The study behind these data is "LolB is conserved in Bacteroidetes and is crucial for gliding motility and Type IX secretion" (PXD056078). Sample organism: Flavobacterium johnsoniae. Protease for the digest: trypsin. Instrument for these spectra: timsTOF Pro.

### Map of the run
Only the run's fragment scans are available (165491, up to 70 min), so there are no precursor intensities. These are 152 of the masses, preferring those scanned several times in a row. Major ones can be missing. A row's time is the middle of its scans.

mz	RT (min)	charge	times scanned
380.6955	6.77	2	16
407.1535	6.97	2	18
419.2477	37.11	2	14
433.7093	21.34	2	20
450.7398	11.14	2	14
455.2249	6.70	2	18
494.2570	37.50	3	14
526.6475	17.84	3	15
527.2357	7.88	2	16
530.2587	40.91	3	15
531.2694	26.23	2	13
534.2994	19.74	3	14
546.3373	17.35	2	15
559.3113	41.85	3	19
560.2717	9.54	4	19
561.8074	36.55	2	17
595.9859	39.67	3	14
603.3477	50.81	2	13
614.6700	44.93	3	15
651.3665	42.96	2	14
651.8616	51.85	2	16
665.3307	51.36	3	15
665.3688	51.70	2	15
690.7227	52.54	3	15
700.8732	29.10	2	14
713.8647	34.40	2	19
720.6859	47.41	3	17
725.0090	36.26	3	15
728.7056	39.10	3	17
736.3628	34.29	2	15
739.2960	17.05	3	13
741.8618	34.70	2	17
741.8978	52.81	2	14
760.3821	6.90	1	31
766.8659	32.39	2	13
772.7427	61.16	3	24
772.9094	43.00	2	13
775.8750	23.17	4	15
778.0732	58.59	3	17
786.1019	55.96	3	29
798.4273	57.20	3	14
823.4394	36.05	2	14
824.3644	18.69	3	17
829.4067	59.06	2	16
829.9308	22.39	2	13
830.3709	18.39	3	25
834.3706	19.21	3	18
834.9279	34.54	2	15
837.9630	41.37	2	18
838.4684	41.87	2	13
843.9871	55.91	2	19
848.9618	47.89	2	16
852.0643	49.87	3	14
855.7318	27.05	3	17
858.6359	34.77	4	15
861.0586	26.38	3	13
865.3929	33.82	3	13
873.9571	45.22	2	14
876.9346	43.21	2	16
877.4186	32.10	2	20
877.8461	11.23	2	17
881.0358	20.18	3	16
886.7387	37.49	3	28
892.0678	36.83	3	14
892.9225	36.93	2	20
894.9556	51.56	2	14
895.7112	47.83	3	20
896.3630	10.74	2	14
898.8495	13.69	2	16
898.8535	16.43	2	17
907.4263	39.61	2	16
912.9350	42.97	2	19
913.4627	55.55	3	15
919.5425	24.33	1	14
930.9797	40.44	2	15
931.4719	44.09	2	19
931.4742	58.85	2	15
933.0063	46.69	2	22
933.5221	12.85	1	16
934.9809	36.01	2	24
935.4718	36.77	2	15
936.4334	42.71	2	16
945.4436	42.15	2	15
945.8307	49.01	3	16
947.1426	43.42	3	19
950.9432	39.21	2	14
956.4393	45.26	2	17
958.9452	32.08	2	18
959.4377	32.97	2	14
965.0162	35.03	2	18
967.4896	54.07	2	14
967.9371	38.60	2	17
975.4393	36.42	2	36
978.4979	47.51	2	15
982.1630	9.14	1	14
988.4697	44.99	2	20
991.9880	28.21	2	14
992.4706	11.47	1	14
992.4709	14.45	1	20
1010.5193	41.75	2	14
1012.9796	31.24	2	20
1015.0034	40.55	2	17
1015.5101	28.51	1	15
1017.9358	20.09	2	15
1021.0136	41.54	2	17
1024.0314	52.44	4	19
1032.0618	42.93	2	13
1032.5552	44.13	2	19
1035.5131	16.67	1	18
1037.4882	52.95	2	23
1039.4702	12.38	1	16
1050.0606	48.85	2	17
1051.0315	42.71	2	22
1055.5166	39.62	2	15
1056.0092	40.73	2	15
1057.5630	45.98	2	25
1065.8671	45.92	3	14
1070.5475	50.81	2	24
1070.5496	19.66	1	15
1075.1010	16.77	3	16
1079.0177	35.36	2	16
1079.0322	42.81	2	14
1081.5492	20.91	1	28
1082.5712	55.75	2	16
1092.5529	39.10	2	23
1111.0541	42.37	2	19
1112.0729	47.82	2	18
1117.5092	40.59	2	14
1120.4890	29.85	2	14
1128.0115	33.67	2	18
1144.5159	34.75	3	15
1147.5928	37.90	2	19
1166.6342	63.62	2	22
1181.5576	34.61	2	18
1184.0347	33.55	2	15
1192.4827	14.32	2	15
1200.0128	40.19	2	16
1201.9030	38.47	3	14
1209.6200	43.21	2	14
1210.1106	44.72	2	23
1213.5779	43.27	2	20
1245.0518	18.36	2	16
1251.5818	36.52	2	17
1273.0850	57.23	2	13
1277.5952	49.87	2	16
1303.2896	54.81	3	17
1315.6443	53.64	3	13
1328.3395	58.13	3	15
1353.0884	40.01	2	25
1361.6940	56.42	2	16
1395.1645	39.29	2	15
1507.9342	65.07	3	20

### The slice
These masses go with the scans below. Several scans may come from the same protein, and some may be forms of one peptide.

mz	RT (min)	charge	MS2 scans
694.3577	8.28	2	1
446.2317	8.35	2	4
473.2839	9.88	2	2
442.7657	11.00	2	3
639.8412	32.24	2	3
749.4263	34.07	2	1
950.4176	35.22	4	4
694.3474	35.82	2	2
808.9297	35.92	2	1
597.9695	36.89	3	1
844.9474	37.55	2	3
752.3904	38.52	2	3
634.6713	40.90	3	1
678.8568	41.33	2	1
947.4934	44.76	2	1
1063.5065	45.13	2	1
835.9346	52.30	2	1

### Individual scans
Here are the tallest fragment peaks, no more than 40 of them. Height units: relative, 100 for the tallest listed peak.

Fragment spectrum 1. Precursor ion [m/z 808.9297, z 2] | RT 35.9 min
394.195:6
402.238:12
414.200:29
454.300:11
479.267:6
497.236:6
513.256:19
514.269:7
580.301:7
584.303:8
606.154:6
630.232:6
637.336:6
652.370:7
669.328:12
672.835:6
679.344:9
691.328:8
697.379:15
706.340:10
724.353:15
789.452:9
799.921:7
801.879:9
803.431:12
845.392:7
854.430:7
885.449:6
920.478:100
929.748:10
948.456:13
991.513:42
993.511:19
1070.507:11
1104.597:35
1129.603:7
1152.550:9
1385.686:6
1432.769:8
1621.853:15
Leading candidate: IGDQVLAPVPTDYTK (prob. 90%)
From: alpha-L-rhamnosidase (BKM63_19730, A0A1J7CF70)
Interpreted peaks: 920.478 y8; 991.513 y9; 1104.597 y10; 414.200 b4; 724.353 y6; 706.340 y6-H2O; 799.921 precursor-H2O²⁺; 394.195 y3-NH3

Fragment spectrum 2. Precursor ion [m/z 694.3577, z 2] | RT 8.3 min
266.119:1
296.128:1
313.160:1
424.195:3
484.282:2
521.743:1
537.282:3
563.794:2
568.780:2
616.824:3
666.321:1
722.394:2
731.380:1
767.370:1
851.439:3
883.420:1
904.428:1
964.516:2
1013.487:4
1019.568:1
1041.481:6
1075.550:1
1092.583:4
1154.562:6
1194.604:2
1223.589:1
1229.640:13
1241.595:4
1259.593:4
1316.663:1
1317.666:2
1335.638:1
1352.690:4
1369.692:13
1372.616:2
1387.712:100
Leading candidate: ASHQIETHHLSK (prob. 90%); or SAHQIETHHLSK (prob. 10%)
From: Major facilitator superfamily MFS_1 (Fjoh_4107, A5FCF6)
Interpreted peaks (first sequence): 1387.712 precursor; 1229.640 y10; 1154.562 b10; 1041.481 b9; 1013.487 a9; 1241.595 b11; 1092.583 y9; 424.195 b4; 537.282 b5; 851.439 y7; 964.516 y8; 484.282 y4; 722.394 y6; 568.780 b10-H2O²⁺; 1317.666 y11 M+1; 1223.589 b11-H2O; 1075.550 y9-NH3; 767.370 b7; 904.428 b8; 1316.663 y11; 666.321 b6

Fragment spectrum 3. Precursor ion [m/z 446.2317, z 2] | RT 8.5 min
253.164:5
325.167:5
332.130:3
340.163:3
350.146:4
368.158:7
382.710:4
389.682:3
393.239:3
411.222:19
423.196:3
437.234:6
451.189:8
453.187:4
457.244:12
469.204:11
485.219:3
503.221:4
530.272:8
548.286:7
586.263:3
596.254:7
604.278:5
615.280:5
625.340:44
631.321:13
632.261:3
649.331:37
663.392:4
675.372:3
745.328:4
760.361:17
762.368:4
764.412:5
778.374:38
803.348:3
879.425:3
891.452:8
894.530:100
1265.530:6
Leading candidate: LETHTYK (prob. 98%)
From: Cyclic nucleotide-binding protein (Fjoh_1740, A5FJ47)
Interpreted peaks: 778.374 y6; 649.331 y5; 411.222 y3; 760.361 y6-H2O; 631.321 y5-H2O; 469.204 int. ETHT; 891.452 precursor; 530.272 y4-H2O; 368.158 int. ETH; 548.286 y4; 437.234 precursor-H2O²⁺; 325.167 y5²⁺; 350.146 int. ETH-H2O; 340.163 int. THT

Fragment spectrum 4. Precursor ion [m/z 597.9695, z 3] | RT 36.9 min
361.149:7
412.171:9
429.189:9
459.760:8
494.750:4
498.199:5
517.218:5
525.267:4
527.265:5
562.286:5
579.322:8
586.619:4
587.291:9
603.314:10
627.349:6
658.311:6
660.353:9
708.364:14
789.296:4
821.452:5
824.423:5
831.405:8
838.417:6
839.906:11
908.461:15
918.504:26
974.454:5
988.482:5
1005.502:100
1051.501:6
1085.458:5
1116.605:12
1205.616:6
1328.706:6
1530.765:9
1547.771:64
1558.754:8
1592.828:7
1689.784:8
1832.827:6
Leading candidate: LMDNLSLPAEERFEK (prob. 99%)
From: Cyclic nucleotide-binding protein (Fjoh_1740, A5FJ47)
Interpreted peaks: 1005.502 y8; 1547.771 y13; 908.461 y7; 708.364 y5; 839.906 y14²⁺; 603.314 y10²⁺; 1530.765 y13-NH3; 587.291 b5; 579.322 y4; 831.405 y14-NH3²⁺; 1205.616 y10; 988.482 y8-NH3; 494.750 y8-NH3²⁺

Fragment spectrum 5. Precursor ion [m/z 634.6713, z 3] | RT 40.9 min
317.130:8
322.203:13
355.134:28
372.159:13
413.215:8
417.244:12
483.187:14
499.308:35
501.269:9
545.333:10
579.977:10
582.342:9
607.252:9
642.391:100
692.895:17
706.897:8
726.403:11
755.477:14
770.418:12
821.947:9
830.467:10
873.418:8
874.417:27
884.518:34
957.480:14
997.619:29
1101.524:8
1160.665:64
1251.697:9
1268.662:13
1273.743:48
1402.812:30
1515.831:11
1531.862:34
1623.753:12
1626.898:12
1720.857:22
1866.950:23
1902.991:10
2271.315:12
Leading candidate: ENQEQLYLEIPKLER (prob. 99%)
From: Cyclic nucleotide-binding protein (Fjoh_1740, A5FJ47)
Interpreted peaks: 642.391 y5; 1160.665 y9; 1273.743 y10; 499.308 y8²⁺; 884.518 y7; 692.895 y11-NH3²⁺; 755.477 y6; 483.187 b4-H2O; 417.244 y3; 545.333 y4

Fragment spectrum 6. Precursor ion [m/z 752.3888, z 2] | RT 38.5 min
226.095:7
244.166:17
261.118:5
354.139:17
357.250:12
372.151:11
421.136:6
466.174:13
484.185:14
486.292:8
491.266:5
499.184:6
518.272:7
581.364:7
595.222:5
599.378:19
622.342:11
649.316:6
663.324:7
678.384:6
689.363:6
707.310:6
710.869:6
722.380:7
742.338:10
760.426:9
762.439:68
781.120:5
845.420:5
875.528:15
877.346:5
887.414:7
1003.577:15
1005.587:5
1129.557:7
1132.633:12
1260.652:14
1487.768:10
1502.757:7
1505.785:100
Compared with scan 5, this peptide measures about 398.23 Da lighter. Shifted by that mass: that scan's y5 to 244.166 (y2 here), y6 to 357.250 (y3 here), y7 to 486.292 (y4 here), y9 to 762.439 (y6 here), y10 to 875.528 (y7 here).
Leading candidate: ENQEQLYLEIPK (prob. 99%)
From: Cyclic nucleotide-binding protein (Fjoh_1740, A5FJ47)
Interpreted peaks: 762.439 y6; 599.378 y5; 354.139 b3-H2O; 244.166 y2; 875.528 y7; 1003.577 y8; 357.250 y3; 1132.633 y9; 372.151 b3; 622.342 y10-NH3²⁺; 742.338 b6; 486.292 y4; 581.364 y5-H2O

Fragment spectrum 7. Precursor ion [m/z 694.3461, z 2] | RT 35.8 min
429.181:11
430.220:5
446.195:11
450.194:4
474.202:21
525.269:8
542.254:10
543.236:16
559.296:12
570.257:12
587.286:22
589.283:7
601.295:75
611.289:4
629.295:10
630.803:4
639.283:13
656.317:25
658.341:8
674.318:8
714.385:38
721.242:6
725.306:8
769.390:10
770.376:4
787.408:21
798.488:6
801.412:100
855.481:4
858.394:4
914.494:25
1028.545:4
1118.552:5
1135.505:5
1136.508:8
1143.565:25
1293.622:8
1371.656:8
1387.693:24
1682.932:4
Relative to scan 4, this peptide measures about 404.21 Da lighter. Recurring here: that scan's b5. Moved by the same mass: that scan's y8 to 601.295 (y5 here), y10 to 801.412 (y7 here), y13 to 1143.565 (y10 here).
Leading candidate: LMDNLSLPAEER (prob. 99%)
From: Cyclic nucleotide-binding protein (Fjoh_1740, A5FJ47)
Interpreted peaks: 801.412 y7; 601.295 y5; 714.385 y6; 1143.565 y10; 914.494 y8; 1387.693 precursor; 587.286 b5; 474.202 b4; 787.408 b7; 570.257 b5-NH3; 769.390 b7-H2O; 629.295 y11-NH3²⁺; 674.318 b6; 1028.545 y9; 770.376 b7-NH3

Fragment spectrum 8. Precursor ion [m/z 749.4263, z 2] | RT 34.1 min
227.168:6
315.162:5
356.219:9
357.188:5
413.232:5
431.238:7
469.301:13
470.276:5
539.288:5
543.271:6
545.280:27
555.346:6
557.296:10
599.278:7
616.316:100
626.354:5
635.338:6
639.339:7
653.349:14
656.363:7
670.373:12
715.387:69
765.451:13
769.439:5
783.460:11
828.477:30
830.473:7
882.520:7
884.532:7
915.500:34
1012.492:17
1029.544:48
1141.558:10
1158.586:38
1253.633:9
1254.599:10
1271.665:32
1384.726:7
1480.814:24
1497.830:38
Leading candidate: ILIENSLVANQQR (prob. 99%)
From: Cyclic nucleotide-binding protein (Fjoh_1740, A5FJ47)
Interpreted peaks: 616.316 y5; 715.387 y6; 1029.544 y9; 1158.586 y10; 1497.830 precursor; 915.500 y8; 1271.665 y11; 828.477 y7; 545.280 y4; 653.349 b6-NH3; 765.451 b7-H2O; 469.301 b4; 670.373 b6; 783.460 b7; 1141.558 y10-NH3; 356.219 int. LIE; 431.238 y3; 882.520 b8

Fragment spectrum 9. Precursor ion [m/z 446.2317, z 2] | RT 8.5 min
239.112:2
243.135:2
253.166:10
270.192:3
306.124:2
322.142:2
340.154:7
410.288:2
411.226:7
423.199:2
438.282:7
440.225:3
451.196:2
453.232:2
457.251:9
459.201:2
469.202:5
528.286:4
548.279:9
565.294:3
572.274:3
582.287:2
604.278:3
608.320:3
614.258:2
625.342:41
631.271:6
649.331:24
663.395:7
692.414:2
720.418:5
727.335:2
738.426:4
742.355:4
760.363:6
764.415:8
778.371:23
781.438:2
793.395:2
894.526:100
The same precursor as scan 3 and at about the same time. The peaks in common include scan 3's y3, y4, y5 and y6.
Leading candidate: LETHTYK (prob. 99%)
From: Cyclic nucleotide-binding protein (Fjoh_1740, A5FJ47)
Interpreted peaks: 649.331 y5; 778.371 y6; 548.279 y4; 411.226 y3; 760.363 y6-H2O; 469.202 int. ETHT; 582.287 b5; 243.135 b2; 727.335 b6-H2O

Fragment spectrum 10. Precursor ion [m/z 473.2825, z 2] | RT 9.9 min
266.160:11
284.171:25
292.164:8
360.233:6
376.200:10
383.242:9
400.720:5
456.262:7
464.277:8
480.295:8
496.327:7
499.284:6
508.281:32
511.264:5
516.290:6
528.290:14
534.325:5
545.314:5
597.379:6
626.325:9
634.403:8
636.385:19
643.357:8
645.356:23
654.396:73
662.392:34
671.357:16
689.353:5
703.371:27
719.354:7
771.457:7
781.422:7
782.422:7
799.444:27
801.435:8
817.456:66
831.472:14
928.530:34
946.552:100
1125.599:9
Leading candidate: KYGTLVHK (prob. 99%)
From: Cyclic nucleotide-binding protein (Fjoh_1740, A5FJ47)
Interpreted peaks: 654.396 y6; 817.456 y7; 662.392 b6; 799.444 b7; 284.171 y2; 645.356 b6-NH3; 636.385 y6-H2O; 266.160 y2-H2O; 383.242 y3; 292.164 b2; 464.277 precursor-H2O²⁺; 782.422 b7-NH3; 781.422 b7-H2O; 496.327 y4; 771.457 a7; 597.379 y5; 545.314 b5-H2O; 400.720 y7-NH3²⁺

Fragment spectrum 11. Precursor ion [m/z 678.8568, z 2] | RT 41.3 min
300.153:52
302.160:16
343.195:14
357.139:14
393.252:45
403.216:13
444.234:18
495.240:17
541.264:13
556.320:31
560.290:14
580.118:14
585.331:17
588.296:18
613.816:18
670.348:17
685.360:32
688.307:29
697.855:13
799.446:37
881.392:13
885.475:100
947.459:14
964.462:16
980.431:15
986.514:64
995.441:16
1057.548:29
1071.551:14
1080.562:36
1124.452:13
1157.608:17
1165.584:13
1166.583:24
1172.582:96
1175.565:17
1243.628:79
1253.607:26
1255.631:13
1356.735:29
Leading candidate: IADATSIEYVFK (prob. 99%)
From: Major facilitator superfamily MFS_1 (Fjoh_4107, A5FCF6)
Interpreted peaks: 885.475 y7; 1172.582 y10; 1243.628 y11; 986.514 y8; 300.153 b3; 393.252 y3; 685.360 y5; 556.320 y4; 1057.548 y9; 670.348 precursor-NH3²⁺; 964.462 b9; 541.264 b6-H2O

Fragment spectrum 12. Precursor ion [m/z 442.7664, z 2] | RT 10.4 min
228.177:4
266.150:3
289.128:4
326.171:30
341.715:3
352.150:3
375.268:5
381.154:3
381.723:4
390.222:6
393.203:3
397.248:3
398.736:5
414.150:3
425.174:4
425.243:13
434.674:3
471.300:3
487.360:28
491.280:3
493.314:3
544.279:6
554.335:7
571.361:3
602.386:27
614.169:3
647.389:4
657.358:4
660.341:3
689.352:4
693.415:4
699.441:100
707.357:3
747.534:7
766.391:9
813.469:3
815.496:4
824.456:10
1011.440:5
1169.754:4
Leading candidate: ANPDIVKK (prob. 95%)
From: Major facilitator superfamily MFS_1 (Fjoh_4107, A5FCF6)
Interpreted peaks: 699.441 y6; 326.171 int. PDI; 487.360 y4; 602.386 y5; 425.243 int. PDIV; 398.736 y7-NH3²⁺; 813.469 y7; 341.715 y6-NH3²⁺

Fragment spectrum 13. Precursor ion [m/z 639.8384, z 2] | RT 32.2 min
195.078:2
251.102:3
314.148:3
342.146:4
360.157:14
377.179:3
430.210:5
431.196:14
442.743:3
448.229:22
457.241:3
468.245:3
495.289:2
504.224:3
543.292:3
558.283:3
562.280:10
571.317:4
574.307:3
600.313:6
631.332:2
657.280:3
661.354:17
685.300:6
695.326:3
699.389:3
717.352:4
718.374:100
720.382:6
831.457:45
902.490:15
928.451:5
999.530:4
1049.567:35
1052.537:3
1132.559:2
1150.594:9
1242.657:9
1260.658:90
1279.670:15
Leading candidate: QTFALGVNDVSK (prob. 99%)
From: Hypothetical lipoprotein (Fjoh_1302, A5FKE0)
Interpreted peaks: 718.374 y7; 831.457 y8; 1049.567 y10; 661.354 y6; 902.490 y9; 360.157 b3-NH3; 431.196 b4-NH3; 562.280 y5; 1150.594 y11; 600.313 b6-H2O; 928.451 b9-H2O; 430.210 b4-H2O; 699.389 b7-H2O; 442.743 y9-H2O²⁺; 377.179 b3; 543.292 b5-H2O; 1132.559 b11; 631.332 precursor-NH3²⁺

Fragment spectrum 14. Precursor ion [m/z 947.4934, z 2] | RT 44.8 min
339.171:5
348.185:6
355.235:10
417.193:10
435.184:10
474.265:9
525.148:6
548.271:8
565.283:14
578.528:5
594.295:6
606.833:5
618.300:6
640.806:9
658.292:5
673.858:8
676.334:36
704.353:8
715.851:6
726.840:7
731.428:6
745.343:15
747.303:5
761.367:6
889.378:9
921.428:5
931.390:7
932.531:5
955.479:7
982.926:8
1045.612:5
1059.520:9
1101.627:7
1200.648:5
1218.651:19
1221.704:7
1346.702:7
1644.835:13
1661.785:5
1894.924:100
Leading candidate: FAESLQPDGSLYIANLR (prob. 60%)
From: alpha-L-rhamnosidase (BKM63_19730, A0A1J7CF70), if the peptide is right
Interpreted peaks: 676.334 b6; 1218.651 y11; 435.184 b4; 548.271 b5; 673.858 y12²⁺; 1346.702 y12; 1200.648 y11-H2O; 932.531 y8-NH3

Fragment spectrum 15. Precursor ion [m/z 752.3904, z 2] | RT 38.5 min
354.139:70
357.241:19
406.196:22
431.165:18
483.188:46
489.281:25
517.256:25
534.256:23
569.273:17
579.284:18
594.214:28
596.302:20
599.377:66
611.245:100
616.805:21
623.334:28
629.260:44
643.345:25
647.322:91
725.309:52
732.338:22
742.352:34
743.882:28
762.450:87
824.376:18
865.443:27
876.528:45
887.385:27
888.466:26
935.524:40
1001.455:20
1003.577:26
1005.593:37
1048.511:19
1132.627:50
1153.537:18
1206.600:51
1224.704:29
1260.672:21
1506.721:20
The same precursor as scan 6 and at about the same time. The peaks in common include that scan's y5, y6, y8 and y9.
Leading candidate: ENQEQLYLEIPK (prob. 99%)
From: Cyclic nucleotide-binding protein (Fjoh_1740, A5FJ47)
Interpreted peaks: 611.245 b5-H2O; 762.450 y6; 354.139 b3-H2O; 599.377 y5; 725.309 b6-NH3; 1132.627 y9; 483.188 b4-H2O; 629.260 b5; 743.882 precursor-NH3²⁺; 887.385 b7-H2O; 1003.577 y8; 534.256 int. EQLY; 406.196 int. YLE; 1260.672 y10; 1001.455 b8-NH3

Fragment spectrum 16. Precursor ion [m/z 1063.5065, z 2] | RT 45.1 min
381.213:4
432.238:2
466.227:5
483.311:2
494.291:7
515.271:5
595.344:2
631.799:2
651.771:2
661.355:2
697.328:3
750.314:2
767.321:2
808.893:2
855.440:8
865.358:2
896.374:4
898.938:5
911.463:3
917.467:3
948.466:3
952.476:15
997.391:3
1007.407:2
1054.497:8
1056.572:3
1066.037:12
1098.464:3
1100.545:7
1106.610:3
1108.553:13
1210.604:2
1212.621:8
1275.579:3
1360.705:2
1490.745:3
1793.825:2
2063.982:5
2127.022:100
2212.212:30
Leading candidate: TTGAYGESFLFDNQTLYAK (prob. 90%)
From: alpha-L-rhamnosidase (BKM63_19730, A0A1J7CF70)
Interpreted peaks: 952.476 y8; 1212.621 y10; 1054.497 precursor-H2O²⁺; 494.291 y4; 896.374 b9-H2O; 381.213 y3; 595.344 y5; 767.321 b8

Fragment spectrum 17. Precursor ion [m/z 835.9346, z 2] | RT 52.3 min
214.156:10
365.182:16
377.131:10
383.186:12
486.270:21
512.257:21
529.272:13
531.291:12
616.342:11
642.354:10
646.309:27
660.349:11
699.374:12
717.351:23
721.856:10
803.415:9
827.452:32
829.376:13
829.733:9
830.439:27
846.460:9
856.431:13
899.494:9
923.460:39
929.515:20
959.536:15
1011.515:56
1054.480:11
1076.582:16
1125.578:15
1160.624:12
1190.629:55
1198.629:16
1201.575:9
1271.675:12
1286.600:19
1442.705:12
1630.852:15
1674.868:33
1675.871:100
Leading candidate: QIASFIGVTPEFFSK (prob. 60%)
From: Cyclic nucleotide-binding protein (Fjoh_1740, A5FJ47), if the peptide is right
Interpreted peaks: 1011.515 y9; 1125.578 b11-H2O; 529.272 b5-H2O; 699.374 b7-H2O; 383.186 b4-NH3; 1271.675 y11; 642.354 b6-H2O; 214.156 a2; 899.494 b9-H2O

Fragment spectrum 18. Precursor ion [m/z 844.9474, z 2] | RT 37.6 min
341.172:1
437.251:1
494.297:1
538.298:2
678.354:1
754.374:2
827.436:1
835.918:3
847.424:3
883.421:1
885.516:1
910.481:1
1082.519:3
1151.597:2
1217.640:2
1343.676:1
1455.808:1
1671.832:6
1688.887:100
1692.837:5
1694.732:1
Leading candidate: HVSLTSEEQALFLSK (prob. 90%)
From: Cyclic nucleotide-binding protein (Fjoh_1740, A5FJ47)
Interpreted peaks: 1688.887 precursor; 1082.519 b10; 1151.597 y10; 538.298 b5; 754.374 b7; 437.251 b4; 883.421 b8; 494.297 y4

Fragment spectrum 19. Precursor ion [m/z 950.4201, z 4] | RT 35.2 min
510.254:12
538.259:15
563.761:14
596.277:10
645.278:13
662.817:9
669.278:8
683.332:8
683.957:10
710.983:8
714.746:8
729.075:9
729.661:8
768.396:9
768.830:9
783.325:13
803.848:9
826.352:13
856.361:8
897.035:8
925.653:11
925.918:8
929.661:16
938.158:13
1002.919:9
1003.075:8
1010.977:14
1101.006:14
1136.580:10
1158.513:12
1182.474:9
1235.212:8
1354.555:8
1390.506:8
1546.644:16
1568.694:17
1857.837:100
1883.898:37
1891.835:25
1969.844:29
Leading candidate: unidentified

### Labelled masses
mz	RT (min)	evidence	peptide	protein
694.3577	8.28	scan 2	ASHQIETHHLSK	Major facilitator superfamily MFS_1 (A5FCF6)
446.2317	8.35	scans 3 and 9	LETHTYK	Cyclic nucleotide-binding protein (A5FJ47)
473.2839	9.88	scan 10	KYGTLVHK	Cyclic nucleotide-binding protein (A5FJ47)
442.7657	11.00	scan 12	ANPDIVKK	Major facilitator superfamily MFS_1 (A5FCF6)
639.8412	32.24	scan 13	QTFALGVNDVSK	Hypothetical lipoprotein (A5FKE0)
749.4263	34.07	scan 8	ILIENSLVANQQR	Cyclic nucleotide-binding protein (A5FJ47)
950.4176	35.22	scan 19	not assigned	-
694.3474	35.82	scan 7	LMDNLSLPAEER	Cyclic nucleotide-binding protein (A5FJ47)
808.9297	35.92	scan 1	IGDQVLAPVPTDYTK	alpha-L-rhamnosidase (A0A1J7CF70)
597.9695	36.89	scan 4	LMDNLSLPAEERFEK	Cyclic nucleotide-binding protein (A5FJ47)
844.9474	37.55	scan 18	HVSLTSEEQALFLSK	Cyclic nucleotide-binding protein (A5FJ47)
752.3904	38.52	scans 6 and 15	ENQEQLYLEIPK	Cyclic nucleotide-binding protein (A5FJ47)
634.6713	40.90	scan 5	ENQEQLYLEIPKLER	Cyclic nucleotide-binding protein (A5FJ47)
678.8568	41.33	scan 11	IADATSIEYVFK	Major facilitator superfamily MFS_1 (A5FCF6)
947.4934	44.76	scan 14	FAESLQPDGSLYIANLR (uncertain)	alpha-L-rhamnosidase (A0A1J7CF70), if the peptide is right
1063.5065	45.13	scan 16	TTGAYGESFLFDNQTLYAK	alpha-L-rhamnosidase (A0A1J7CF70)
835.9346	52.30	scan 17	QIASFIGVTPEFFSK (uncertain)	Cyclic nucleotide-binding protein (A5FJ47), if the peptide is right

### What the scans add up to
- Scans 1 and 16: 2 peptides of alpha-L-rhamnosidase (BKM63_19730, A0A1J7CF70). These scans cover residues 200-214 and 509-527 of its 918 residues. Scan 14 may belong here too.
- Scans 2, 11 and 12: 3 peptides of Major facilitator superfamily MFS_1 (Fjoh_4107, A5FCF6). These scans cover residues 6-13, 205-216 and 367-378 of its 404 residues.
- Scans 3, 4, 5, 6, 7, 8, 9, 10, 15 and 18: 8 peptides of Cyclic nucleotide-binding protein (Fjoh_1740, A5FJ47). These scans cover residues 11-32, 108-122, 126-153 and 157-164 of its 191 residues. Scan 17 may belong here too.